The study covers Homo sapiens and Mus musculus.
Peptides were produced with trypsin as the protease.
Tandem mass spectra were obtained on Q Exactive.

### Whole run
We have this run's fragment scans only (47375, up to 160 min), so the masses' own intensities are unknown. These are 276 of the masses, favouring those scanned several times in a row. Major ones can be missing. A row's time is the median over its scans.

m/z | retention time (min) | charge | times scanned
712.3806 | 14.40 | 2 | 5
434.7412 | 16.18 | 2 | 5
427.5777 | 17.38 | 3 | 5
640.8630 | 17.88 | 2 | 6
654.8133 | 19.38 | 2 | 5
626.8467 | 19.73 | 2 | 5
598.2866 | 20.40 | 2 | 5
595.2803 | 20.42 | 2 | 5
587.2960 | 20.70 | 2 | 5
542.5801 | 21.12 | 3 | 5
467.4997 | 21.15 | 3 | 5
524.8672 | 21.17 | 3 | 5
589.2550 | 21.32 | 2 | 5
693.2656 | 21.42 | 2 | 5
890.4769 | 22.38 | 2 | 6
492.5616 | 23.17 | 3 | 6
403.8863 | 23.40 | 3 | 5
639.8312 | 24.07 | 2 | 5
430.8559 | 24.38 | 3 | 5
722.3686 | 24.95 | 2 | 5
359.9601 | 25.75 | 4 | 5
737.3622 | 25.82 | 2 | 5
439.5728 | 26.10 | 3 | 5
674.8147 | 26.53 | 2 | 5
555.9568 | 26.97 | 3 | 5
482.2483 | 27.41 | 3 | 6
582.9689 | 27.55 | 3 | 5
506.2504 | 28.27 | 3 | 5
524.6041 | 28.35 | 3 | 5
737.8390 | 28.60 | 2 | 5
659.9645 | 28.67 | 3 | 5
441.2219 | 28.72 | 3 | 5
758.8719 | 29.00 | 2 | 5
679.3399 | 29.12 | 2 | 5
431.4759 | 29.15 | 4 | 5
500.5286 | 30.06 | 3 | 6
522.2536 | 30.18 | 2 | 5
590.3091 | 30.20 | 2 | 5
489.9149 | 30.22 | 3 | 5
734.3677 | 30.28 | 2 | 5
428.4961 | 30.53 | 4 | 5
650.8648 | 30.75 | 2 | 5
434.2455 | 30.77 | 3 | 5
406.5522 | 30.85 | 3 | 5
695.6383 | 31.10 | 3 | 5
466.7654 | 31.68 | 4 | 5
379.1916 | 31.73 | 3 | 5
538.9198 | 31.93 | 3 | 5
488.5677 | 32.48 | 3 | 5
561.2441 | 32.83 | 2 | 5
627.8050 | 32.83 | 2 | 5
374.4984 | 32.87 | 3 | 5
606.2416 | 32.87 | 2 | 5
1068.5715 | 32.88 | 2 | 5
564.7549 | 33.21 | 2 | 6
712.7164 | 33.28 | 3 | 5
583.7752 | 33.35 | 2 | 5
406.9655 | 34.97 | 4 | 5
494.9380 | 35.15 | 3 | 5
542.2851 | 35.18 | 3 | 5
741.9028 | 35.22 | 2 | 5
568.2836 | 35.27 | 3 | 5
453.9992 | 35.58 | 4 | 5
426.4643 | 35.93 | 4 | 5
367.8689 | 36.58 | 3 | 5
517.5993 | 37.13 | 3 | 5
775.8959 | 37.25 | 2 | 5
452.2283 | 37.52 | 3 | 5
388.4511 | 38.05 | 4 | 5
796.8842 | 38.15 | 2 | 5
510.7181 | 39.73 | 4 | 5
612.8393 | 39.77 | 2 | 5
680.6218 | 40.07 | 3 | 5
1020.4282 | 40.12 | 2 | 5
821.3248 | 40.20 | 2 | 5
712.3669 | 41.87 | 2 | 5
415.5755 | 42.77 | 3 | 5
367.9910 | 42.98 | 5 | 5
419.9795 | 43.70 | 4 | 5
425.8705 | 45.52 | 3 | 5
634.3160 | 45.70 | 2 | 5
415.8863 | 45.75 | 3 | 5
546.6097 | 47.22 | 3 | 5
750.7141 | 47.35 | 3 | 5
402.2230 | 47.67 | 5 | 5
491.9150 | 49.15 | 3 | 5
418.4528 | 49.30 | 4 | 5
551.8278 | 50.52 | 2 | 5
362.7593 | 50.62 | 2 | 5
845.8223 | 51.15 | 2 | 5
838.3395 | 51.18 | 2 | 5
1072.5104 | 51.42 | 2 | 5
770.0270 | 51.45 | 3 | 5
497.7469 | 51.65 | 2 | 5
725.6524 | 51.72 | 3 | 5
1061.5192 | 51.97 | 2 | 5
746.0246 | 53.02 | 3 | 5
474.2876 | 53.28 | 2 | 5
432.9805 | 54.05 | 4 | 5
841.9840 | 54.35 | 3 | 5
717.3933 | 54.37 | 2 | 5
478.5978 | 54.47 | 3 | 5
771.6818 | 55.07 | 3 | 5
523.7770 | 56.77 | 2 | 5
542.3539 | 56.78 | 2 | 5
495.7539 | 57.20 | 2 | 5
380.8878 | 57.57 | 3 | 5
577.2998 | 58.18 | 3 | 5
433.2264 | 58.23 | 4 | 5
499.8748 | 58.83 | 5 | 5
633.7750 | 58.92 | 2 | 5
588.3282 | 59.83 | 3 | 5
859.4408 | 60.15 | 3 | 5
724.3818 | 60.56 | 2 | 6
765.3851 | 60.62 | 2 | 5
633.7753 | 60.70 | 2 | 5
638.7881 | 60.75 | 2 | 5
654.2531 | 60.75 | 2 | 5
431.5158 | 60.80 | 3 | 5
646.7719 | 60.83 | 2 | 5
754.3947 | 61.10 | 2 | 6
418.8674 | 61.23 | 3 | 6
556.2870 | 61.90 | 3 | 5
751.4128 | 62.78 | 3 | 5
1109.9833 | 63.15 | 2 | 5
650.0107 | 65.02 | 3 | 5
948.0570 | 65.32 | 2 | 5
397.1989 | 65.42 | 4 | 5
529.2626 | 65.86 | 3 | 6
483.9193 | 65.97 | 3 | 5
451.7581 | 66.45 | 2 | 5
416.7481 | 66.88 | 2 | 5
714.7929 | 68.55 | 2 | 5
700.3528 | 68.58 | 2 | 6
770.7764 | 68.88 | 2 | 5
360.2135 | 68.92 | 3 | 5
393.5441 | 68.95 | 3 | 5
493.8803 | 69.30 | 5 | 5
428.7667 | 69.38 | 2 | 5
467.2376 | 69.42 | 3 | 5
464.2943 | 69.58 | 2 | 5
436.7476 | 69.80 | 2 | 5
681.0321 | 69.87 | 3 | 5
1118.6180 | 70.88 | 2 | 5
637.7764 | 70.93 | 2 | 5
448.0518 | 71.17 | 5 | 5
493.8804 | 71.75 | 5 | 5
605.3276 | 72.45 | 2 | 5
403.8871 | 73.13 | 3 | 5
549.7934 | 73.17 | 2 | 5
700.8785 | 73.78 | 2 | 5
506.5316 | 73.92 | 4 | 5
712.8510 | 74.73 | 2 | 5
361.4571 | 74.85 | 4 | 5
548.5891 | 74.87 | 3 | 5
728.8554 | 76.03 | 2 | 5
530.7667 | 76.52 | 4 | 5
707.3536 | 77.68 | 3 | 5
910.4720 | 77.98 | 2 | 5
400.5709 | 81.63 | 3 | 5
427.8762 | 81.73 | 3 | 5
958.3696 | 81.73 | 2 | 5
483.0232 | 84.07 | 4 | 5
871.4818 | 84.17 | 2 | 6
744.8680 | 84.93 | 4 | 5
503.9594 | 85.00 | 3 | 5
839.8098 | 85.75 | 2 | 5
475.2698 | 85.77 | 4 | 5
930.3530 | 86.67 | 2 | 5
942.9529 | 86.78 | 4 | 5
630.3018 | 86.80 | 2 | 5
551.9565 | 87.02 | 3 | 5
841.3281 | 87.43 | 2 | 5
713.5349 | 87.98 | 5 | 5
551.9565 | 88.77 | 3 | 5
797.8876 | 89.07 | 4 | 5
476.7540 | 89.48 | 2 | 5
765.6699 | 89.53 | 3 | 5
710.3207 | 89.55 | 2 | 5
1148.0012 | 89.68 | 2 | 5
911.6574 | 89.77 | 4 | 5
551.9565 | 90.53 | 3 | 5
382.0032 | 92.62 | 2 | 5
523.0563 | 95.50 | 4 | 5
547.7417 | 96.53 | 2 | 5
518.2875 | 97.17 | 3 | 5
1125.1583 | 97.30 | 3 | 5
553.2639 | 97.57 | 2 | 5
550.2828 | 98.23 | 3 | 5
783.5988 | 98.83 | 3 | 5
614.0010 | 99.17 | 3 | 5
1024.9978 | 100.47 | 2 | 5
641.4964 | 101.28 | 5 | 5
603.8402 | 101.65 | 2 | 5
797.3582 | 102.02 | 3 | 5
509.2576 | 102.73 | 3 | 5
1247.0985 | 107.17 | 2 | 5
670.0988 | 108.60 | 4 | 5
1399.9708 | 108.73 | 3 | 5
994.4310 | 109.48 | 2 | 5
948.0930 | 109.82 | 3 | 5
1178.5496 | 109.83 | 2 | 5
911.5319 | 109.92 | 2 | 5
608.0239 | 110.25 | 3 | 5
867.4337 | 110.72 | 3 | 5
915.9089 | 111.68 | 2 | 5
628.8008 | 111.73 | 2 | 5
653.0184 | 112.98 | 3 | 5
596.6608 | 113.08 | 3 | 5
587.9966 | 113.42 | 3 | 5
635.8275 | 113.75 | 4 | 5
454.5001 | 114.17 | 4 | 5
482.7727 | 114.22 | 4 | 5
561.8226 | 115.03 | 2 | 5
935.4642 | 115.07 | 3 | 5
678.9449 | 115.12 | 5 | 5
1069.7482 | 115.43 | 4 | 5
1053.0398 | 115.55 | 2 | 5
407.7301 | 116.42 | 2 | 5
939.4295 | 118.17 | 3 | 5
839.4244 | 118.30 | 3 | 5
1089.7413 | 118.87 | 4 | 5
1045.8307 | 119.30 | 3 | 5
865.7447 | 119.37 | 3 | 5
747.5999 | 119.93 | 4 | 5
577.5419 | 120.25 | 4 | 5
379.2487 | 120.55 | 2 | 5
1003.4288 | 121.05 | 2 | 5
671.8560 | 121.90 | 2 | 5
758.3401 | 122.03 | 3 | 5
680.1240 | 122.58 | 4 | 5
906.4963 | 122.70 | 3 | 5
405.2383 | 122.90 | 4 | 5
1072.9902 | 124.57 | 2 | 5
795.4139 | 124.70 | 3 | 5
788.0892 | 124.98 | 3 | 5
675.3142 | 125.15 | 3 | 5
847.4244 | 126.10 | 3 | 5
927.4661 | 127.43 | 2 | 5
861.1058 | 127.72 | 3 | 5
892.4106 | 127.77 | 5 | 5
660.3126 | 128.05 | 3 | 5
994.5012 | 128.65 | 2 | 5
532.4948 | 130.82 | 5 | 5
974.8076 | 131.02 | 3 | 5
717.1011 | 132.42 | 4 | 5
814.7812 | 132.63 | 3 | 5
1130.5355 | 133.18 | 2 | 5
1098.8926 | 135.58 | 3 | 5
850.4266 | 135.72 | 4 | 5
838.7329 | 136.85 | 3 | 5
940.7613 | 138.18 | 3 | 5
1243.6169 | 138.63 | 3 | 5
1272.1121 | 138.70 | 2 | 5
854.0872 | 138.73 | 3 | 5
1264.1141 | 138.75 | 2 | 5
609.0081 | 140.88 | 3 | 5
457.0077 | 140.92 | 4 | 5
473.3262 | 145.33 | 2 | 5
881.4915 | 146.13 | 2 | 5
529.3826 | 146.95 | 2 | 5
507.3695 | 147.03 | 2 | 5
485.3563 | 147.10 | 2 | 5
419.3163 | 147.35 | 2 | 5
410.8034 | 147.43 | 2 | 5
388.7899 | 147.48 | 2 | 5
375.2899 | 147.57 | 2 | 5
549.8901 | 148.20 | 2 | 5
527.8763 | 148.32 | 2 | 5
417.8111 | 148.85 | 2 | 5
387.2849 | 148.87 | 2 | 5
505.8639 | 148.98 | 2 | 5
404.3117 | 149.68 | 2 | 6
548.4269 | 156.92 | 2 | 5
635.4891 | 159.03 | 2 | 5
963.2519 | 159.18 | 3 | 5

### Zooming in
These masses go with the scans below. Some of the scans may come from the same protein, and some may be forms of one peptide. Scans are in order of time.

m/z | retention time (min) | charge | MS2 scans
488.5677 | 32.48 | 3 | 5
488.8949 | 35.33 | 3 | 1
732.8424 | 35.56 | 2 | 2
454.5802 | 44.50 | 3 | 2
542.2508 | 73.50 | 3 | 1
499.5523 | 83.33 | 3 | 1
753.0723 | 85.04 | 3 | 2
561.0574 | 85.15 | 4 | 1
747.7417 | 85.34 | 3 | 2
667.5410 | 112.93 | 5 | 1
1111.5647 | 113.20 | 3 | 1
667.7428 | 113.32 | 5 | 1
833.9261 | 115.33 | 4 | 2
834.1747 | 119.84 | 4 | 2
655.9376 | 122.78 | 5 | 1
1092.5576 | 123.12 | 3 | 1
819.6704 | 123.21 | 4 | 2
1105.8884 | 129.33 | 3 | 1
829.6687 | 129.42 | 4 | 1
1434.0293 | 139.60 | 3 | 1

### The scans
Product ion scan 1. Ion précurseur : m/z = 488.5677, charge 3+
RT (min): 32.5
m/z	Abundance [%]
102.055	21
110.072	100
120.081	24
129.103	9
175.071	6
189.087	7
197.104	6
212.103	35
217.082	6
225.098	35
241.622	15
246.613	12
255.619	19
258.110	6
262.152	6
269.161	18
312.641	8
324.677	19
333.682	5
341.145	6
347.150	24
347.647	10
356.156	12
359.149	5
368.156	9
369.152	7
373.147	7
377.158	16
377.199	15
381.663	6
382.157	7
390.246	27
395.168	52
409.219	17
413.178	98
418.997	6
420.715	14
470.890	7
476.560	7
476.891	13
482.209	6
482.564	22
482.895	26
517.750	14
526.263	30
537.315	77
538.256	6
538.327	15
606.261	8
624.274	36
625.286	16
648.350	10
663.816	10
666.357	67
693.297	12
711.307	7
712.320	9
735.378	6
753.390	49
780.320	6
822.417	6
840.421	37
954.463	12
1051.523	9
Identified fragments:
  390.246 y3 +SRK
  537.315 y4 +F
  269.161 y4++
  666.357 y5 +E
  333.682 y5++
  753.390 y6 +S
  377.199 y6++
  840.421 y7 +S
  420.715 y7++
  954.463 y8 +N
  1051.523 y9 +P
  526.263 y9++
  663.816 y12++ +SST
  225.098 b2 +HS
  413.178 b4 +ST
  255.619 b5++ +P
  624.274 b6 +N
  312.641 b6++
  711.307 b7 +S
  356.156 b7++
  129.103 y1-H2O
  648.350 y5-H2O
  324.677 y5-H2O++
  735.378 y6-H2O
  822.417 y7-H2O
  517.750 y9-NH3++
  395.168 b4-H2O
  246.613 b5-H2O++
  606.261 b6-H2O
  693.297 b7-H2O
  347.150 b7-H2O++
  347.647 b7-NH3++
  780.320 b8-H2O
  197.104 a2
  482.564 parent-H2O+++
  482.895 parent-NH3+++
  175.071 int(SS)
  189.087 int(ST)
  212.103 int(PN)
  217.082 int(SE)
  102.055 immonium E
  110.072 immonium H
  120.081 immonium F
Assignment: HSSTPNSSEFSRK (very high)

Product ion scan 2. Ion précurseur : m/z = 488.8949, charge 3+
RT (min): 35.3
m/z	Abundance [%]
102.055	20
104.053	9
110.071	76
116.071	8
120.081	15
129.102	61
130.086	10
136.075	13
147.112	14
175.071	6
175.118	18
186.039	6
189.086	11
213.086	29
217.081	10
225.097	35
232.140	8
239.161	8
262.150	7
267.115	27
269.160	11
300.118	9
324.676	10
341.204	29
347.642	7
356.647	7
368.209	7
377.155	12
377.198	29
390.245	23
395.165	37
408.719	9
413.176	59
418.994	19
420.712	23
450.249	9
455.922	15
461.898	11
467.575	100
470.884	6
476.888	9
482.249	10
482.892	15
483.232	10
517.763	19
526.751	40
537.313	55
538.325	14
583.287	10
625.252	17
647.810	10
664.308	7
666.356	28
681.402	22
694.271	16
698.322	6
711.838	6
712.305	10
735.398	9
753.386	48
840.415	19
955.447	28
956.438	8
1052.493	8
Against scan 1, this peptide measures about 0.98 Da heavier. Recurring here: scan 1's y3, y4, y4++, y5, y6, y6++, y7 and y7++. Shifted by that mass, divided by the ion's charge: that scan's b6 to 625.252, b7++ to 356.647, y8 to 955.447, y9 to 1052.493, y9++ to 526.751.
Identified fragments:
  147.112 y1 +K
  390.245 y3 +SR
  537.313 y4 +F
  269.160 y4++
  666.356 y5 +E
  753.386 y6 +S
  377.198 y6++
  840.415 y7 +S
  420.712 y7++
  955.447 y8 +N[Deamidated]
  1052.493 y9 +P
  526.751 y9++
  664.308 y12++ +SST
  225.097 b2 +HS
  413.176 b4 +ST
  625.252 b6 +PN[Deamidated]
  356.647 b7++ +S
  129.102 y1-H2O
  130.086 y1-NH3
  324.676 y5-H2O++
  395.165 b4-H2O
  694.271 b7-H2O
  347.642 b7-H2O++
  482.892 parent-H2O+++
  175.071 int(SS)
  189.086 int(ST)
  213.086 int(PN[Deamidated])
  217.081 int(SE)
  300.118 int(PN[Deamidated]S)
  102.055 immonium E
  110.071 immonium H
  120.081 immonium F
Assignment: HSSTPN[Deamidated]SSEFSRK (very high)

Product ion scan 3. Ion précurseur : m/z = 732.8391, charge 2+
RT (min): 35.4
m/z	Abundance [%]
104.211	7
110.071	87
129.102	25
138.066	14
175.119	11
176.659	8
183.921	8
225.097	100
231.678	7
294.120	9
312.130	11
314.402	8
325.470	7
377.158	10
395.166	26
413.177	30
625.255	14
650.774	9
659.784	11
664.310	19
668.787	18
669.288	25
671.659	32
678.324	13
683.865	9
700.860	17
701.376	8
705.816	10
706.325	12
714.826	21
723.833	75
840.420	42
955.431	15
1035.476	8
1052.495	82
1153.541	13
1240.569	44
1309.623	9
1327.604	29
Same neutral mass as scan 2, in a different charge state and at about the same time. Recurring here: scan 2's b2, b4, b6, y7, y8, y9 and y12++.
Identified fragments:
  840.420 y7
  955.431 y8 +N[Deamidated]
  1052.495 y9 +P
  1153.541 y10 +T
  1240.569 y11 +S
  1327.604 y12 +S
  664.310 y12++
  225.097 b2 +HS
  312.130 b3 +S
  413.177 b4 +T
  625.255 b6 +PN[Deamidated]
  659.784 b12++
  129.102 y1-H2O
  1035.476 y9-NH3
  294.120 b3-H2O
  395.166 b4-H2O
  650.774 b12-H2O++
  723.833 parent-H2O++
  110.071 immonium H
Assignment: HSSTPN[Deamidated]SSEFSRK (very high)

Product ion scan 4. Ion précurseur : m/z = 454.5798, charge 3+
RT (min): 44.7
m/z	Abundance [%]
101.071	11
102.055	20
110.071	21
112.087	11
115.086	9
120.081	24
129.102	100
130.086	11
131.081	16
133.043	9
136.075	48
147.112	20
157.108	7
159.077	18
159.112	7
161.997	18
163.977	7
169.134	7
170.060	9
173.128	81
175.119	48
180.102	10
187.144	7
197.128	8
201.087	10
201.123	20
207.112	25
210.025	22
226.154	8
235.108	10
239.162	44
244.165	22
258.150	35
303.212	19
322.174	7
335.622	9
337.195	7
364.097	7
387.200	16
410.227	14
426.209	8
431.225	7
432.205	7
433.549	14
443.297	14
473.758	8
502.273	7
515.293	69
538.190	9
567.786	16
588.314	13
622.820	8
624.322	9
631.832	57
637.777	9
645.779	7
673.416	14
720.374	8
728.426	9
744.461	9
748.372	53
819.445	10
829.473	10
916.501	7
Identified fragments:
  147.112 y1 +K
  443.297 y4 +PKA
  728.426 y7 +GDL
  829.473 y8 +T
  916.501 y9 +S
  502.273 y10++ +S
  201.123 b2 +TV
  129.102 y1-H2O
  130.086 y1-NH3
  173.128 a2
Assignment: TVSASSTGDLPKAK (very high)

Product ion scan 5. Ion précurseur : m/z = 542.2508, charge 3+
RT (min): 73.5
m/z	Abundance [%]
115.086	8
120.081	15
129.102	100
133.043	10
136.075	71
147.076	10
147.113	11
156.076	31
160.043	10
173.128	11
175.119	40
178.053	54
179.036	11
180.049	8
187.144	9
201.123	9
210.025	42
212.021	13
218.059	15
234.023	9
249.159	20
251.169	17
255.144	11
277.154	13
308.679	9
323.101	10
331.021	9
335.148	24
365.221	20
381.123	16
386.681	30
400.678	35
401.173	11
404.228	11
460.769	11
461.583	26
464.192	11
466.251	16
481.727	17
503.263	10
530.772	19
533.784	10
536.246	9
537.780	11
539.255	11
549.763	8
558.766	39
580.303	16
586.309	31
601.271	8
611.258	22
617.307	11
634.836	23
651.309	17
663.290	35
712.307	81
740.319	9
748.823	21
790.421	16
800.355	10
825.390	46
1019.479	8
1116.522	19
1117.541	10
Identified fragments:
  175.119 y1 +R
  335.148 y2 +C[Carbamidomethyl]
  464.192 y3 +E
  611.258 y4 +F
  712.307 y5 +T
  825.390 y6 +L
  481.727 y7++ +H
  1019.479 y8 +G
  1116.522 y9 +P
  558.766 y9++
  748.823 y12++ +C[Carbamidomethyl]GY
  663.290 b6
  800.355 b7 +H
  400.678 b7++
  549.763 y9-H2O++
  536.246 parent-H2O+++
  381.123 int(C[Carbamidomethyl]GY)
  120.081 immonium F
  133.043 immonium C(cam)
  136.075 immonium Y
Assignment: KC[Carbamidomethyl]GYPGHLTFEC[Carbamidomethyl]R (very high)

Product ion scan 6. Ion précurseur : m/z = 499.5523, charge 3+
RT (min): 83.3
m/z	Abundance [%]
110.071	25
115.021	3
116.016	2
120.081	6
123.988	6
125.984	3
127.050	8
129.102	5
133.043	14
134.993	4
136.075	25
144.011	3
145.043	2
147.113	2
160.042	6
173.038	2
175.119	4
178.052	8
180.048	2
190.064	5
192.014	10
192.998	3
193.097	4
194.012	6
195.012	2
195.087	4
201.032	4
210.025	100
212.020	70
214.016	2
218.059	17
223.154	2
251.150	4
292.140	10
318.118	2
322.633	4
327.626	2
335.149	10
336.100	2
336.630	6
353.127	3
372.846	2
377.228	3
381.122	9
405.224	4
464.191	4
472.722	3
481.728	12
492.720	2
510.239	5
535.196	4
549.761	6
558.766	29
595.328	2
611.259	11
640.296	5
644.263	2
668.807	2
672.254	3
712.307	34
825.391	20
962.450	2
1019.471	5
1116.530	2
Compared with scan 5, this peptide measures about 128.10 Da lighter. Recurring here: scan 5's y3, y4, y5, y6, y7++, y8, y9 and y9++. Moved by the same mass, divided by the ion's charge: that scan's b6 to 535.196 (b5 here), b7 to 672.254 (b6 here), b7++ to 336.630 (b6++ here).
Identified fragments:
  175.119 y1 +R
  335.149 y2 +C[Carbamidomethyl]
  464.191 y3 +E
  611.259 y4 +F
  712.307 y5 +T
  825.391 y6 +L
  962.450 y7 +H
  481.728 y7++
  1019.471 y8 +G
  510.239 y8++
  1116.530 y9 +P
  558.766 y9++
  372.846 y9+++
  640.296 y10++ +Y
  668.807 y11++ +G
  218.059 b2 +C[Carbamidomethyl]G
  381.122 b3 +Y
  535.196 b5 +PG
  672.254 b6 +H
  336.630 b6++
  472.722 y7-H2O++
  549.761 y9-H2O++
  327.626 b6-H2O++
  133.043 a1
  190.064 a2
  353.127 a3
  644.263 a6
  195.087 int(GH)
  223.154 int(HL-CO)
  251.150 int(HL)
  292.140 int(PGH)
  405.224 int(PGHL)
  110.071 immonium H
  120.081 immonium F
  136.075 immonium Y
Assignment: C[Carbamidomethyl]GYPGHLTFEC[Carbamidomethyl]R (very high)

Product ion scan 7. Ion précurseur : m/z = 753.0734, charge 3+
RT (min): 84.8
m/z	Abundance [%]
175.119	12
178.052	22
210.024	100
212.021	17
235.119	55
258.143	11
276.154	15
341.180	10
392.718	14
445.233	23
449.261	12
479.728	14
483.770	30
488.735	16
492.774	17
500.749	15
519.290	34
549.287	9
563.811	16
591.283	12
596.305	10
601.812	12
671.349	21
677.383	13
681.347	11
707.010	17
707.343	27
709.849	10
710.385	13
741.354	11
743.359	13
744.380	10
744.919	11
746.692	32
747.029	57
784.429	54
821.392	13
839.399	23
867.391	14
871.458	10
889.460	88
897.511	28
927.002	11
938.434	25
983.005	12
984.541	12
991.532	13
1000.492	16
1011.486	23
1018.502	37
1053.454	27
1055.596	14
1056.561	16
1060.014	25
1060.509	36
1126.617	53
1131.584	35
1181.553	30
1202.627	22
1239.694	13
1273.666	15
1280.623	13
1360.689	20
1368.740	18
Identified fragments:
  175.119 y1 +R
  784.429 y7
  392.718 y7++
  897.511 y8 +I
  449.261 y8++
  1126.617 y11 +ASA
  563.811 y11++
  1131.584 b10
  1202.627 b11 +A
  601.812 b11++
  1360.689 b13 +SA
  519.290 y10-H2O++
  258.143 int(VAS)
Assignment: APDP[Oxidation]RRPPEVASAIQPTPVSR (very low); alternatively APDPRRP[Oxidation]PEVASAIQPTPVSR (very low); alternatively APDPRRPP[Oxidation]EVASAIQPTPVSR (very low); alternatively AP[Oxidation]DPRRPPEVASAIQPTPVSR (very low)
The peaks do not settle the modification site.

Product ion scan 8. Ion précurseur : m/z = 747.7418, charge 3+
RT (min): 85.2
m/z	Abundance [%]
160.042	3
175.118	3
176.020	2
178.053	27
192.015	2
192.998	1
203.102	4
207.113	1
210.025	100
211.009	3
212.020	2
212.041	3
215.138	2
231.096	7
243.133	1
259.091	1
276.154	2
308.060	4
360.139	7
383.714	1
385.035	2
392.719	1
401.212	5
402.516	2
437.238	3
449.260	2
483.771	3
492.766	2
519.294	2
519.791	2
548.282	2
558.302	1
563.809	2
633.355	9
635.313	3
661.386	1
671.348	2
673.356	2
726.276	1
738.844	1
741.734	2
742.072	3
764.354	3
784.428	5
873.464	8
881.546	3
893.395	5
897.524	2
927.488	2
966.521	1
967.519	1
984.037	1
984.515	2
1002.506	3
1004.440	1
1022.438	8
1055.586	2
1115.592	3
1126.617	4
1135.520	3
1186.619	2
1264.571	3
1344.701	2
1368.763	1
Identified fragments:
  175.118 y1 +R
  784.428 y7
  392.719 y7++
  449.260 y8++ +I
  1055.586 y10 +SA
  1126.617 y11 +A
  563.809 y11++
  1115.592 b10
  558.302 b10++
  1186.619 b11 +A
  1344.701 b13 +SA
  383.714 y7-H2O++
  519.294 y10-H2O++
  741.734 parent-H2O+++
  742.072 parent-NH3+++
  519.791 y10-H2O++ 13C
Assignment: APDPRRPPEVASAIQPTPVSR (high)

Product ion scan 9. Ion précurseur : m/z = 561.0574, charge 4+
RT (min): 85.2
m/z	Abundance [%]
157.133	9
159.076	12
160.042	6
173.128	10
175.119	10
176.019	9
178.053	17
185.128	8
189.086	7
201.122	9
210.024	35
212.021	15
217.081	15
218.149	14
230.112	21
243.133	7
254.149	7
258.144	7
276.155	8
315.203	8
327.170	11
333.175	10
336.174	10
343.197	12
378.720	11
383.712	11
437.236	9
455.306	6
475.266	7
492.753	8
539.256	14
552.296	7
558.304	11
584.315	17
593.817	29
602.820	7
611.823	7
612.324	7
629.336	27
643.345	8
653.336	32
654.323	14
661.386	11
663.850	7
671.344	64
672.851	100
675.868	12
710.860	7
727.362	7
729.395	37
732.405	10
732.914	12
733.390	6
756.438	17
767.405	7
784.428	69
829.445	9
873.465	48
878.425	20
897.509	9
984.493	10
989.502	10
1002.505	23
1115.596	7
The same neutral mass as scan 8, in a different charge state and at about the same time. Recurring here: scan 8's b10, b10++, y1 and y7.
Identified fragments:
  175.119 y1 +R
  784.428 y7
  897.509 y8 +I
  1115.596 b10
  558.304 b10++
  593.817 b11++ +A
  672.851 b13++ +SA
  729.395 b14++ +I
  767.405 y7-NH3
  383.712 y7-H2O++
  663.850 b13-H2O++
  230.112 int(ASA)
  258.144 int(VAS)
  343.197 int(ASAI)
Assignment: APDPRRPPEVASAIQPTPVSR (high)

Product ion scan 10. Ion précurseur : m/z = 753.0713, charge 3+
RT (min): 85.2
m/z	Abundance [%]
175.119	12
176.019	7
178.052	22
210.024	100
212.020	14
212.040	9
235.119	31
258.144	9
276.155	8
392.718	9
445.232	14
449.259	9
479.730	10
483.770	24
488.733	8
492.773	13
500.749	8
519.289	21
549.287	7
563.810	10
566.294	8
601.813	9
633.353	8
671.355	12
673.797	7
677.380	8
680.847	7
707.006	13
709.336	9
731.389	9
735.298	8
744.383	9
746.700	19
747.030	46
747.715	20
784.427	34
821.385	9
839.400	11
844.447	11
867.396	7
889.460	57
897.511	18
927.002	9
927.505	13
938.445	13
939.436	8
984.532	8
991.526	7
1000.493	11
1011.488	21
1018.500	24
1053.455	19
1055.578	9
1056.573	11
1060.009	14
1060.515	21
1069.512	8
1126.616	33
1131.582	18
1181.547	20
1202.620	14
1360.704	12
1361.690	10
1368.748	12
Identified fragments:
  175.119 y1 +R
  784.427 y7
  392.718 y7++
  897.511 y8 +I
  449.259 y8++
  1055.578 y10 +SA
  1126.616 y11 +A
  563.810 y11++
  1131.582 b10
  566.294 b10++
  1202.620 b11 +A
  601.813 b11++
  1360.704 b13 +SA
  680.847 b13++
  519.289 y10-H2O++
  844.447 y16-NH3++
  258.144 int(VAS)
  1056.573 y10 13C
Assignment: APDP[Oxidation]RRPPEVASAIQPTPVSR (very low); alternatively APDPRRP[Oxidation]PEVASAIQPTPVSR (very low); alternatively APDPRRPP[Oxidation]EVASAIQPTPVSR (very low); alternatively AP[Oxidation]DPRRPPEVASAIQPTPVSR (very low)
The peaks do not settle the modification site.

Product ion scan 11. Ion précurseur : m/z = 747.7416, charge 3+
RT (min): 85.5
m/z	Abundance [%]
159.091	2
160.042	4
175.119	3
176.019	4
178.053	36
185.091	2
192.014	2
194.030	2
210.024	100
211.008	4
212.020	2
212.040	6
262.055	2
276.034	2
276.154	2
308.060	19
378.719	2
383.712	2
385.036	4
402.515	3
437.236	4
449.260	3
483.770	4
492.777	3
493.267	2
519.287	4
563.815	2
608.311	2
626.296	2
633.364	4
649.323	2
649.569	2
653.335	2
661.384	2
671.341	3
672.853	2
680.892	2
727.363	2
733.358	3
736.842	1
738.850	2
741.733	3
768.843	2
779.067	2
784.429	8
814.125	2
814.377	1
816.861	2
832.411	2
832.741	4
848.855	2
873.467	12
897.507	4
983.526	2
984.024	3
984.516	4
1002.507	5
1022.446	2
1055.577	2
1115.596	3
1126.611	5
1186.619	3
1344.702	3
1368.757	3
The same precursor as scan 8 and at about the same time. Recurring here: that scan's b11, b13, y1, y7, y8++, y10, y11 and y11++.
Identified fragments:
  175.119 y1 +R
  784.429 y7
  897.507 y8 +I
  449.260 y8++
  1055.577 y10 +SA
  1126.611 y11 +A
  563.815 y11++
  1115.596 b10
  1186.619 b11 +A
  1344.702 b13 +SA
  672.853 b13++
  383.712 y7-H2O++
  519.287 y10-H2O++
  741.733 parent-H2O+++
Assignment: APDPRRPPEVASAIQPTPVSR (high)

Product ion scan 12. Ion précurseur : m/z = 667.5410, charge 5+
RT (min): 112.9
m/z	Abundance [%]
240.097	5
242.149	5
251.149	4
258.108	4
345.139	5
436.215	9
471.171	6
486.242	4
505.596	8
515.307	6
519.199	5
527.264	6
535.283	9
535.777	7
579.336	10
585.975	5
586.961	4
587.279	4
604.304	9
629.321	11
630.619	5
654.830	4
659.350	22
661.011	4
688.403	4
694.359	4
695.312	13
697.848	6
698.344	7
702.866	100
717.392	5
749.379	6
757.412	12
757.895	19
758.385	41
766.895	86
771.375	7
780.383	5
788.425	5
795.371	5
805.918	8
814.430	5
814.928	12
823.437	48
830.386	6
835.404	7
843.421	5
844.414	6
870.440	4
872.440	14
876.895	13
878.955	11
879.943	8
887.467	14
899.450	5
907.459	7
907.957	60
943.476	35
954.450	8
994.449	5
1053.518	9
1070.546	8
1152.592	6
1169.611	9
Identified fragments:
  515.307 y8++
  579.336 y9++ +Q
  659.350 y10++ +C[Carbamidomethyl]
  702.866 y11++ +S
  766.895 y12++ +Q
  823.437 y13++ +L
  887.467 y14++ +Q
  843.421 b7
  486.242 b8++ +Q
  1070.546 b9 +V
  535.777 b9++
  1169.611 b10 +V
  780.383 b14++
  844.414 b15++ +Q
  1053.518 b27+++
  694.359 y11-NH3++
  757.895 y12-H2O++
  758.385 y12-NH3++
  814.430 y13-H2O++
  814.928 y13-NH3++
  878.955 y14-NH3++
  943.476 y15-NH3++
  471.171 b4-NH3
  954.450 b8-NH3
  527.264 b9-NH3++
  1152.592 b10-NH3
  771.375 b14-H2O++
  835.404 b15-H2O++
  240.097 int(EQ-H2O)
  242.149 int(QL)
  258.108 int(EQ)
  345.139 int(SEQ)
Assignment: QTEELNKQVVSSSEQLQSC[Carbamidomethyl]QTEIIELRR selected as M+1 (high)

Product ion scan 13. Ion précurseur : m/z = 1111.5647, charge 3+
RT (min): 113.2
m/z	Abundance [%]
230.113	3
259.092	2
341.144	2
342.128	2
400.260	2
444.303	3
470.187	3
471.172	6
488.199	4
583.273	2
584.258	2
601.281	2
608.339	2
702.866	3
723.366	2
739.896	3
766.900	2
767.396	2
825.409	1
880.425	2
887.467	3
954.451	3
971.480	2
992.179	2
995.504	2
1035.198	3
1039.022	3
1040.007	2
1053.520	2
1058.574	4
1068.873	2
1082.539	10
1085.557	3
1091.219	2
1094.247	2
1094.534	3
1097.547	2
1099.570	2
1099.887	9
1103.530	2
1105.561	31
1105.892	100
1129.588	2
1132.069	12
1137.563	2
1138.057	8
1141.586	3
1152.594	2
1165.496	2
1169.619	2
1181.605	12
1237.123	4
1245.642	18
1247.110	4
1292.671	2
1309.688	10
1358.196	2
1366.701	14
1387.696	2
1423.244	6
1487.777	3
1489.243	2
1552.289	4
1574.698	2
Identified fragments:
  444.303 y3 +LRR
  400.260 y6++ +IIE
  702.866 y11++
  766.900 y12++ +Q
  887.467 y14++ +QL
  995.504 y16++ +SE
  1039.022 y17++ +S
  1082.539 y18++ +S
  1132.069 y19++ +V
  1181.605 y20++ +V
  1245.642 y21++ +Q
  1309.688 y22++ +K
  1366.701 y23++ +N
  1423.244 y24++ +L
  1487.777 y25++ +E
  992.179 y25+++
  1552.289 y26++ +E
  1035.198 y26+++
  1068.873 y27+++ +T
  230.113 b2 +QT
  488.199 b4 +EE
  601.281 b5 +L
  971.480 b8 +NKQ
  1169.619 b10 +VV
  1387.696 y11-NH3
  1237.123 y21-NH3++
  1358.196 y23-NH3++
  341.144 b3-H2O
  342.128 b3-NH3
  470.187 b4-H2O
  471.172 b4-NH3
  583.273 b5-H2O
  584.258 b5-NH3
  825.409 b7-H2O
  954.451 b8-NH3
  1053.520 b9-NH3
  1152.594 b10-NH3
  1105.561 parent-H2O+++
  1105.892 parent-NH3+++
  259.092 int(EE)
  767.396 y12++ 13C
Assignment: QTEELNKQVVSSSEQLQSC[Carbamidomethyl]QTEIIELRR (very high)

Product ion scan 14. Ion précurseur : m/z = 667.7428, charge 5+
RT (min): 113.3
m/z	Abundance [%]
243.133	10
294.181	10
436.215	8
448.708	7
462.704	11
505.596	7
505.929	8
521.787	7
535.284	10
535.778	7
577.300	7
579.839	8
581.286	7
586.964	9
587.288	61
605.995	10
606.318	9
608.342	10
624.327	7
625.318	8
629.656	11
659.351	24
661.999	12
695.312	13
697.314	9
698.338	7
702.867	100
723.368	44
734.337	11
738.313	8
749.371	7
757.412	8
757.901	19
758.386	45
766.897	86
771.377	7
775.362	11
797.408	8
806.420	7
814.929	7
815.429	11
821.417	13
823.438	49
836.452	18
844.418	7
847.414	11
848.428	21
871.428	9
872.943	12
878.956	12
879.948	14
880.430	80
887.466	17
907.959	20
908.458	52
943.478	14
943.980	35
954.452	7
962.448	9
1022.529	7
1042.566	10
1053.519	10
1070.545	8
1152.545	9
Identified fragments:
  659.351 y10++
  702.867 y11++ +S
  766.897 y12++ +Q
  823.438 y13++ +L
  887.466 y14++ +Q
  1070.545 b9
  535.778 b9++
  844.418 b15++
  1152.545 b20++
  1053.519 b27+++
  758.386 y12-NH3++
  814.929 y13-NH3++
  878.956 y14-NH3++
  943.478 y15-NH3++
  697.314 b6-H2O
  954.452 b8-NH3
  771.377 b14-H2O++
  815.429 y13-NH3++ 13C
  943.980 y15-NH3++ 13C
Assignment: QTEELNKQVVSSSEQLQSC[Carbamidomethyl]QTEIIELRR selected as M+2 (high)

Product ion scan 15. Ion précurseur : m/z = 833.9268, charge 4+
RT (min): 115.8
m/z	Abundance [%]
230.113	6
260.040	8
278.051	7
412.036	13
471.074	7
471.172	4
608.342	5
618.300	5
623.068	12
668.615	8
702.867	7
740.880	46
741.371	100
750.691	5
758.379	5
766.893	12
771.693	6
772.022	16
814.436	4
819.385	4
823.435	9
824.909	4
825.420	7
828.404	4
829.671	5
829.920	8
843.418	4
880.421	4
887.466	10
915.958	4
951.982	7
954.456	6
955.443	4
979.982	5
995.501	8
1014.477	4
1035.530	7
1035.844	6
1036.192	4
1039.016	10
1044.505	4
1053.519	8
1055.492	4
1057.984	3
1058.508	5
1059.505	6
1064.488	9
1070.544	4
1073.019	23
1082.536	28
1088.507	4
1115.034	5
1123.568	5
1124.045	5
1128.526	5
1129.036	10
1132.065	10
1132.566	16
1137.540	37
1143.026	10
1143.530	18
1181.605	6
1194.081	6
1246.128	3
The same neutral mass as scan 13, in a different charge state, but 3 min later. Recurring here: scan 13's y11++, y12++, y14++, y16++, y17++, y18++, y19++ and y20++.
Identified fragments:
  702.867 y11++
  766.893 y12++ +Q
  823.435 y13++ +L
  887.466 y14++ +Q
  951.982 y15++ +E
  995.501 y16++ +S
  1039.016 y17++ +S
  1082.536 y18++ +S
  1132.065 y19++ +V
  1181.605 y20++ +V
  230.113 b2 +QT
  843.418 b7
  1070.544 b9 +QV
  1088.507 b19++
  1053.519 b27+++
  758.379 y12-NH3++
  814.436 y13-H2O++
  471.172 b4-NH3
  954.456 b8-NH3
  1143.530 b20-H2O++
  829.671 parent-NH3++++
  829.920 parent-NH3++++ 13C
  1132.566 y19++ 13C
Assignment: QTEELNKQVVSSSEQLQSC[Carbamidomethyl]QTEIIELRR (very high)

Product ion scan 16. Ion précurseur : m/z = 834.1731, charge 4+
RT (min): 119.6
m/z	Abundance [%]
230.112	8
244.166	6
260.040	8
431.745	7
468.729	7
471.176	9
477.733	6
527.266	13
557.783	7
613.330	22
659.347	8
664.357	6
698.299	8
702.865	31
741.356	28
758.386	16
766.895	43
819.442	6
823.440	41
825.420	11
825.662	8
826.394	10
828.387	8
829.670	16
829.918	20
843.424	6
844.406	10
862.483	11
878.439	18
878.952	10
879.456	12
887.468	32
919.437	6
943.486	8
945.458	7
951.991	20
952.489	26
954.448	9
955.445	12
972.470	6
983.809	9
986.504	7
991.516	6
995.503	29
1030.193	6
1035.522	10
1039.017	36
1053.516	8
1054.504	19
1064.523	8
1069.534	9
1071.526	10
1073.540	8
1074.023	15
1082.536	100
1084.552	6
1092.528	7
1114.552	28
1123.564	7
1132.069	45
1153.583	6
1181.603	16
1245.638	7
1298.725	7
Against scan 15, this peptide measures about 0.99 Da heavier. The peaks in common include scan 15's y13++, y14++, y15++, y16++, y17++, y18++, y19++ and y20++. Shifted by that mass: that scan's b7 to 844.406, b9 to 1071.526.
Identified fragments:
  659.347 y10++
  702.865 y11++ +S
  766.895 y12++ +Q
  823.440 y13++ +L
  887.468 y14++ +Q
  951.991 y15++ +E
  995.503 y16++ +S
  1039.017 y17++ +S
  1082.536 y18++ +S
  1132.069 y19++ +V
  1181.603 y20++ +V
  1245.638 y21++ +Q
  1035.522 y26+++
  230.112 b2 +QT
  844.406 b7
  972.470 b8 +Q
  1071.526 b9 +V
  758.386 y12-NH3++
  878.952 y14-NH3++
  943.486 y15-NH3++
  986.504 y16-H2O++
  1073.540 y18-H2O++
  1074.023 y18-NH3++
  1123.564 y19-NH3++
  471.176 b4-NH3
  698.299 b6-H2O
  826.394 b7-H2O
  954.448 b8-H2O
  955.445 b8-NH3
  477.733 b8-H2O++
  1053.516 b9-H2O
  1054.504 b9-NH3
  527.266 b9-H2O++
  1153.583 b10-NH3
  829.670 parent-H2O++++
  829.918 parent-NH3++++
  879.456 y14-NH3++ 13C
  952.489 y15++ 13C
Assignment: QTEELN[Deamidated]KQVVSSSEQLQSC[Carbamidomethyl]QTEIIELRR (moderate)

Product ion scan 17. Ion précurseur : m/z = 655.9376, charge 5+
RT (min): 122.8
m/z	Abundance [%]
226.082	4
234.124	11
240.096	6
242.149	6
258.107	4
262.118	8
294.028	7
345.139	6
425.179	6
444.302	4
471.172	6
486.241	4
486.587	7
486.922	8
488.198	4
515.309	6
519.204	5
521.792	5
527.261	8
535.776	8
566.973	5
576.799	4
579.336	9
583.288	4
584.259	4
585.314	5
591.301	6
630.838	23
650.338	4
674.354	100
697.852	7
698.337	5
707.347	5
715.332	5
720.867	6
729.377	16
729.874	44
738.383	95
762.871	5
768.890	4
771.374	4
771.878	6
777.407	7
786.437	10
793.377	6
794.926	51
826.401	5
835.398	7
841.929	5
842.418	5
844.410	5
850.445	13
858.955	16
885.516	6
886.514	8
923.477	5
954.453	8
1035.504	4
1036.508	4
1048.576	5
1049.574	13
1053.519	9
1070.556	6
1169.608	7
Against scan 13, the neutral mass is about 57.02 Da lighter. The peaks in common include that scan's b4, b10 and y3. Shifted by that mass, divided by the ion's charge: scan 13's y11++ to 674.354, y12++ to 738.383, y14++ to 858.955.
Identified fragments:
  444.302 y3 +LRR
  515.309 y8++
  579.336 y9++ +Q
  630.838 y10++ +C
  674.354 y11++ +S
  738.383 y12++ +Q
  794.926 y13++ +L
  858.955 y14++ +Q
  923.477 y15++ +E
  488.198 b4
  715.332 b6 +LN
  486.241 b8++ +KQ
  1070.556 b9 +V
  535.776 b9++
  1169.608 b10 +V
  585.314 b10++
  844.410 b15++
  729.377 y12-H2O++
  729.874 y12-NH3++
  850.445 y14-NH3++
  471.172 b4-NH3
  584.259 b5-NH3
  826.401 b7-NH3
  954.453 b8-NH3
  1053.519 b9-NH3
  527.261 b9-NH3++
  576.799 b10-NH3++
  707.347 b13-NH3++
  771.374 b14-H2O++
  835.398 b15-H2O++
  240.096 int(EQ-H2O)
  242.149 int(QL)
  258.107 int(EQ)
  345.139 int(SEQ)
  771.878 b14-H2O++ 13C
Assignment: QTEELNKQVVSSSEQLQSCQTEIIELRR (very high)

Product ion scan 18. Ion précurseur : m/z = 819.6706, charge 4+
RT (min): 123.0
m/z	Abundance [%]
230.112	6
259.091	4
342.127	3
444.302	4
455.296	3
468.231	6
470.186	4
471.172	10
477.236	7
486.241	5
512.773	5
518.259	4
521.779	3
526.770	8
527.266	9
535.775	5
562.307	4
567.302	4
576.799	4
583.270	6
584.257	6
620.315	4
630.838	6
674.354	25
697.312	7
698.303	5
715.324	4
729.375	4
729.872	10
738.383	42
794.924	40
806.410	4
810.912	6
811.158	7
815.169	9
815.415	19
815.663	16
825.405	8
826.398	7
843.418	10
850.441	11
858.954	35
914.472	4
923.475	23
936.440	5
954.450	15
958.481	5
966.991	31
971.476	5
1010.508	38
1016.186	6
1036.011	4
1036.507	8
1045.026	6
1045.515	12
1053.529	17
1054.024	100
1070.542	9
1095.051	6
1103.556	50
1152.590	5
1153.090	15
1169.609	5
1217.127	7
The same neutral mass as scan 17, at another charge and at about the same time. Recurring here: that scan's b10, y3, y10++, y11++, y12++, y13++, y14++ and y15++.
Identified fragments:
  444.302 y3 +LRR
  630.838 y10++
  674.354 y11++ +S
  738.383 y12++ +Q
  794.924 y13++ +L
  858.954 y14++ +Q
  923.475 y15++ +E
  966.991 y16++ +S
  1010.508 y17++ +S
  1054.024 y18++ +S
  1103.556 y19++ +V
  1153.090 y20++ +V
  1217.127 y21++ +Q
  1016.186 y26+++
  230.112 b2 +QT
  715.324 b6
  843.418 b7 +K
  971.476 b8 +Q
  486.241 b8++
  1070.542 b9 +V
  535.775 b9++
  1169.609 b10 +V
  729.375 y12-H2O++
  729.872 y12-NH3++
  850.441 y14-NH3++
  914.472 y15-H2O++
  958.481 y16-NH3++
  1045.026 y18-H2O++
  1045.515 y18-NH3++
  1095.051 y19-NH3++
  342.127 b3-NH3
  470.186 b4-H2O
  471.172 b4-NH3
  583.270 b5-H2O
  584.257 b5-NH3
  697.312 b6-H2O
  698.303 b6-NH3
  825.405 b7-H2O
  826.398 b7-NH3
  954.450 b8-NH3
  477.236 b8-H2O++
  526.770 b9-H2O++
  527.266 b9-NH3++
  1152.590 b10-NH3
  576.799 b10-NH3++
  620.315 b11-NH3++
  815.169 parent-H2O++++
  815.415 parent-NH3++++
  259.091 int(EE)
  455.296 int(KQVV)
  815.663 parent-NH3++++ 13C
Assignment: QTEELNKQVVSSSEQLQSCQTEIIELRR (very high)

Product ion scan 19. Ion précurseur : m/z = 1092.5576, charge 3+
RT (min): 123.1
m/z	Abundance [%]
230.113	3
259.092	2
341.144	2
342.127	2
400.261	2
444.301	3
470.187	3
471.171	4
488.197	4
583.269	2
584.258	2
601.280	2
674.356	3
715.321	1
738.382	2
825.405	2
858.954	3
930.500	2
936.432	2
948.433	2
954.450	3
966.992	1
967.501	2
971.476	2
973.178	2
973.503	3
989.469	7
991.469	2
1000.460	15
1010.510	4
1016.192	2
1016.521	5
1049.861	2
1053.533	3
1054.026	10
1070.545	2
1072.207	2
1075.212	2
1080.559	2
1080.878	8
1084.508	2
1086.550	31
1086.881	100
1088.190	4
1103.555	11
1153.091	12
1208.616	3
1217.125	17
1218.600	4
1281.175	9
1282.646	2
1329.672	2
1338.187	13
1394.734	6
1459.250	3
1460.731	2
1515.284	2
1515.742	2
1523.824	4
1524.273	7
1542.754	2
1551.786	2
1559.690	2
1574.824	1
The same neutral mass as scan 17, in a different charge state and at about the same time. The peaks in common include that scan's b4, b6, b9, y3, y11++, y12++ and y14++.
Identified fragments:
  444.301 y3 +LRR
  400.261 y6++ +IIE
  674.356 y11++
  738.382 y12++ +Q
  858.954 y14++ +QL
  966.992 y16++ +SE
  1010.510 y17++ +S
  1054.026 y18++ +S
  1103.555 y19++ +V
  1153.091 y20++ +V
  1217.125 y21++ +Q
  1281.175 y22++ +K
  1338.187 y23++ +N
  1394.734 y24++ +L
  1459.250 y25++ +E
  1049.861 y27+++ +TE
  230.113 b2 +QT
  488.197 b4 +EE
  601.280 b5 +L
  715.321 b6 +N
  971.476 b8 +KQ
  1070.545 b9 +V
  1208.616 y21-NH3++
  341.144 b3-H2O
  342.127 b3-NH3
  470.187 b4-H2O
  471.171 b4-NH3
  583.269 b5-H2O
  584.258 b5-NH3
  825.405 b7-H2O
  954.450 b8-NH3
  1086.550 parent-H2O+++
  1086.881 parent-NH3+++
  259.092 int(EE)
  967.501 y16++ 13C
Assignment: QTEELNKQVVSSSEQLQSCQTEIIELRR (very high)

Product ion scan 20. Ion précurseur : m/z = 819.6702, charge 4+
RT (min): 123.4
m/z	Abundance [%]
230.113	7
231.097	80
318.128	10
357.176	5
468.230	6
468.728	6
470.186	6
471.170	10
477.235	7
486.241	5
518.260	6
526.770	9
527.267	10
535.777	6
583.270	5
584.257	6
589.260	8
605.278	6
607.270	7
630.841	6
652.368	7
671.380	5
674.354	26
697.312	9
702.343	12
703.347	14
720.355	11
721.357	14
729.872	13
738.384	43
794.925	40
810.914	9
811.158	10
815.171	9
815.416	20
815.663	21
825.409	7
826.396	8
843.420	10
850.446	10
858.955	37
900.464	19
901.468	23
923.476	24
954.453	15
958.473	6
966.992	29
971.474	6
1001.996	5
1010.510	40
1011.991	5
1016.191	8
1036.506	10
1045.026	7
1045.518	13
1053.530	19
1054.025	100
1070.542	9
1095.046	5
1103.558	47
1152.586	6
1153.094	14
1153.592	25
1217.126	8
The same neutral mass as scan 17, at another charge. The peaks in common include scan 17's b9, b9++, y10++, y11++, y12++, y13++, y14++ and y15++.
Identified fragments:
  630.841 y10++
  674.354 y11++ +S
  738.384 y12++ +Q
  794.925 y13++ +L
  858.955 y14++ +Q
  923.476 y15++ +E
  966.992 y16++ +S
  1010.510 y17++ +S
  1054.025 y18++ +S
  1103.558 y19++ +V
  1153.094 y20++ +V
  1217.126 y21++ +Q
  1016.191 y26+++
  230.113 b2 +QT
  843.420 b7
  971.474 b8 +Q
  486.241 b8++
  1070.542 b9 +V
  535.777 b9++
  729.872 y12-NH3++
  850.446 y14-NH3++
  958.473 y16-NH3++
  1001.996 y17-NH3++
  1045.026 y18-H2O++
  1045.518 y18-NH3++
  1095.046 y19-NH3++
  470.186 b4-H2O
  471.170 b4-NH3
  583.270 b5-H2O
  584.257 b5-NH3
  697.312 b6-H2O
  825.409 b7-H2O
  826.396 b7-NH3
  954.453 b8-NH3
  477.235 b8-H2O++
  526.770 b9-H2O++
  527.267 b9-NH3++
  1152.586 b10-NH3
  815.171 parent-H2O++++
  815.416 parent-NH3++++
  231.097 int(TE)
  357.176 int(ELN)
  815.663 parent-NH3++++ 13C
  1153.592 y20++ 13C
Assignment: QTEELNKQVVSSSEQLQSCQTEIIELRR (high)

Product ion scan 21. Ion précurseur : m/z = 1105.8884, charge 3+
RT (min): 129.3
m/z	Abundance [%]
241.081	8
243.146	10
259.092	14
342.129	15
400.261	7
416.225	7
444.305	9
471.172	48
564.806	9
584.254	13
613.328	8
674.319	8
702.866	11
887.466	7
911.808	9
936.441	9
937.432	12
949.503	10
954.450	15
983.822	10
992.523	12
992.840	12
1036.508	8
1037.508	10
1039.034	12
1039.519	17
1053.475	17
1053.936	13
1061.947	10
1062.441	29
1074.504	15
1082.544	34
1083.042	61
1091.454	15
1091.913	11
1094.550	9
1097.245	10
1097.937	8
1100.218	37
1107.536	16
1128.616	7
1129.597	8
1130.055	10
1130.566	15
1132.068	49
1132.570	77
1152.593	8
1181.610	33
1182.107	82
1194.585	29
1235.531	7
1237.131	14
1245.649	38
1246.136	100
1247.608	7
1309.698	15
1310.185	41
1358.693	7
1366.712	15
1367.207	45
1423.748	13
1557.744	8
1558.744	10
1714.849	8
Compared with scan 13, the neutral mass is about 17.03 Da lighter. Recurring here: scan 13's y14++, y17++, y18++, y19++, y20++, y21++, y22++ and y23++. Shifted by that mass: scan 13's b4 to 471.172, b5 to 584.254, b8 to 954.450, b10 to 1152.593.
Identified fragments:
  444.305 y3 +LRR
  400.261 y6++ +IIE
  702.866 y11++
  887.466 y14++ +QLQ
  1039.034 y17++ +SSE
  1082.544 y18++ +S
  1132.068 y19++ +V
  1181.610 y20++ +V
  1245.649 y21++ +Q
  1309.698 y22++ +K
  1366.712 y23++ +N
  342.129 b3 +[Gln->pyro-Glu]-QTE
  471.172 b4 +E
  584.254 b5 +L
  954.450 b8 +NKQ
  1152.593 b10 +VV
  1237.131 y21-NH3++
  936.441 b8-H2O
  937.432 b8-NH3
  1036.508 b9-NH3
  1100.218 parent-NH3+++
  1083.042 y18++ 13C
  1132.570 y19++ 13C
  1182.107 y20++ 13C
  1367.207 y23++ 13C
Assignment: [Gln->pyro-Glu]-QTEELNKQVVSSSEQLQSC[Carbamidomethyl]QTEIIELRR (high)

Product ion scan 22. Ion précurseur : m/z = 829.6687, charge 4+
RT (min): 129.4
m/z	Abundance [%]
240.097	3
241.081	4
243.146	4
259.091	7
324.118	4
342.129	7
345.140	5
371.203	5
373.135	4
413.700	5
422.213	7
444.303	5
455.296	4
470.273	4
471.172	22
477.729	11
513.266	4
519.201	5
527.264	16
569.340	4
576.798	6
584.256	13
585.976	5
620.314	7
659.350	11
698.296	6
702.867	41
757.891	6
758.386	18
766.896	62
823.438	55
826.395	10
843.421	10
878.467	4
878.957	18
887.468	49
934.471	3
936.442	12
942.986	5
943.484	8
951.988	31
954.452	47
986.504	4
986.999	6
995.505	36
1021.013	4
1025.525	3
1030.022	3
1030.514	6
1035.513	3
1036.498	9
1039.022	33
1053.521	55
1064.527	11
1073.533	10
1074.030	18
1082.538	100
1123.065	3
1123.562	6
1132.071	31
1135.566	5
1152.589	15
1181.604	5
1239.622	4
The same neutral mass as scan 21, at another charge and at about the same time. The peaks in common include scan 21's b10, y3, y11++, y14++, y17++, y18++, y19++ and y20++.
Identified fragments:
  444.303 y3 +LRR
  659.350 y10++
  702.867 y11++ +S
  766.896 y12++ +Q
  823.438 y13++ +L
  887.468 y14++ +Q
  951.988 y15++ +E
  995.505 y16++ +S
  1039.022 y17++ +S
  1082.538 y18++ +S
  1132.071 y19++ +V
  1181.604 y20++ +V
  342.129 b3 +[Gln->pyro-Glu]-QTE
  471.172 b4 +E
  584.256 b5 +L
  698.296 b6 +N
  826.395 b7 +K
  413.700 b7++
  954.452 b8 +Q
  477.729 b8++
  1053.521 b9 +V
  527.264 b9++
  1152.589 b10 +V
  576.798 b10++
  1239.622 b11 +S
  620.314 b11++
  757.891 y12-H2O++
  758.386 y12-NH3++
  878.467 y14-H2O++
  878.957 y14-NH3++
  942.986 y15-H2O++
  986.504 y16-H2O++
  986.999 y16-NH3++
  1030.022 y17-H2O++
  1030.514 y17-NH3++
  1073.533 y18-H2O++
  1074.030 y18-NH3++
  1123.065 y19-H2O++
  1123.562 y19-NH3++
  324.118 b3-H2O
  936.442 b8-H2O
  1035.513 b9-H2O
  1036.498 b9-NH3
  1135.566 b10-NH3
  1025.525 a9
  241.081 int(EE-H2O)
  243.146 int(NK)
  259.091 int(EE)
  345.140 int(SEQ)
  371.203 int(NKQ)
  455.296 int(KQVV)
  470.273 int(NKQV)
  943.484 y15-H2O++ 13C
Assignment: [Gln->pyro-Glu]-QTEELNKQVVSSSEQLQSC[Carbamidomethyl]QTEIIELRR (very high)

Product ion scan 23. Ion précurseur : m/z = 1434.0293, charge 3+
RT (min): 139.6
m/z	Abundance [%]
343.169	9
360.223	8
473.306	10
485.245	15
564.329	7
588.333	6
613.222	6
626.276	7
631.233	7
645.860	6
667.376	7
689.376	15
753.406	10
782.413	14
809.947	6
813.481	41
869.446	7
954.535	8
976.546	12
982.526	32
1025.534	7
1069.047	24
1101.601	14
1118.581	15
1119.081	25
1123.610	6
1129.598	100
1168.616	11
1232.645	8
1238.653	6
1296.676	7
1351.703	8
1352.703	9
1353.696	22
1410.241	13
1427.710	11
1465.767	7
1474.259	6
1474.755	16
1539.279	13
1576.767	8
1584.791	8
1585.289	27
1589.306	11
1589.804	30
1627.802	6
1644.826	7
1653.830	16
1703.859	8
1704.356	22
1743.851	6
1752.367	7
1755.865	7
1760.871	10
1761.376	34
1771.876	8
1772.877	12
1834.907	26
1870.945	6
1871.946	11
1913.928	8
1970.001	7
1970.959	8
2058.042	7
Identified fragments:
  564.329 y9++
  645.860 y10++ +Y
  689.376 y11++ +S
  753.406 y12++ +Q
  809.947 y13++ +L
  1025.534 y17++
  1069.047 y18++ +S
  1118.581 y19++ +V
  1232.645 y21++ +Q[Deamidated]V
  1296.676 y22++ +Q
  1353.696 y23++ +N
  1410.241 y24++ +L
  1474.755 y25++ +E
  1539.279 y26++ +E
  1589.804 y27++ +T
  1653.830 y28++ +Q
  1704.356 y29++ +T
  1761.376 y30++ +N
  1834.907 y31++ +F
  631.233 b5
  1465.767 y25-H2O++
  1644.826 y28-H2O++
  1752.367 y30-H2O++
  613.222 b5-H2O
  1119.081 y19++ 13C
Assignment: EAEDWFNTQTEELNQQ[Deamidated]VVSSSEQLQSYQAEIIELRR selected as M+1 (low); alternatively EAEDWFNTQTEELNQ[Deamidated]QVVSSSEQLQSYQAEIIELRR selected as M+1 (very low); alternatively EAEDWFNTQTEELN[Deamidated]QQVVSSSEQLQSYQAEIIELRR selected as M+1 (very low)

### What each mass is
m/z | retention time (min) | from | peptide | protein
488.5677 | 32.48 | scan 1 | HSSTPNSSEFSRK | SREK1IP1
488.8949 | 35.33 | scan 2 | HSSTPN[Deamidated]SSEFSRK | SREK1IP1
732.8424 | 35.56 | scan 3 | HSSTPN[Deamidated]SSEFSRK | SREK1IP1
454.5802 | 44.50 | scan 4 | TVSASSTGDLPKAK | SRPK2
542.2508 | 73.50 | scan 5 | KC[Carbamidomethyl]GYPGHLTFEC[Carbamidomethyl]R | SREK1IP1
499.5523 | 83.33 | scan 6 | C[Carbamidomethyl]GYPGHLTFEC[Carbamidomethyl]R | SREK1IP1
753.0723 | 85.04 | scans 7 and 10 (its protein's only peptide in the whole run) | APDP[Oxidation]RRPPEVASAIQPTPVSR (only a guess) | Il16, if the peptide is right (rests on one peptide)
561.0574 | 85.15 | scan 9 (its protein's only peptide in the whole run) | APDPRRPPEVASAIQPTPVSR | Il16 (rests on one peptide)
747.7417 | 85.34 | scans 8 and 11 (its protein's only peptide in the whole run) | APDPRRPPEVASAIQPTPVSR | Il16 (rests on one peptide)
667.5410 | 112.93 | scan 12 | QTEELNKQVVSSSEQLQSC[Carbamidomethyl]QTEIIELRR selected as M+1 | -
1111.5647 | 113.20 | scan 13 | QTEELNKQVVSSSEQLQSC[Carbamidomethyl]QTEIIELRR | -
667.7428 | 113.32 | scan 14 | QTEELNKQVVSSSEQLQSC[Carbamidomethyl]QTEIIELRR selected as M+2 | -
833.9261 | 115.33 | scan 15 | QTEELNKQVVSSSEQLQSC[Carbamidomethyl]QTEIIELRR | -
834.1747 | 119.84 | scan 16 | QTEELN[Deamidated]KQVVSSSEQLQSC[Carbamidomethyl]QTEIIELRR (uncertain) | -
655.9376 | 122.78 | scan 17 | QTEELNKQVVSSSEQLQSCQTEIIELRR | -
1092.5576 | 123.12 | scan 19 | QTEELNKQVVSSSEQLQSCQTEIIELRR | -
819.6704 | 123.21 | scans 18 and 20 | QTEELNKQVVSSSEQLQSCQTEIIELRR | -
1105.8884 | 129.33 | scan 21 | [Gln->pyro-Glu]-QTEELNKQVVSSSEQLQSC[Carbamidomethyl]QTEIIELRR | -
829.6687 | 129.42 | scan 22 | [Gln->pyro-Glu]-QTEELNKQVVSSSEQLQSC[Carbamidomethyl]QTEIIELRR | -
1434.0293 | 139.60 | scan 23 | EAEDWFNTQTEELNQQ[Deamidated]VVSSSEQLQSYQAEIIELRR selected as M+1 (uncertain) | -

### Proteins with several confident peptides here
- Scans 1, 2, 3, 5 and 6: 3 peptides of Protein SREK1IP1 (SREK1IP1, Q8N9Q2, Homo sapiens). These scans cover residues 17-29 and 143-155 of its 155 residues.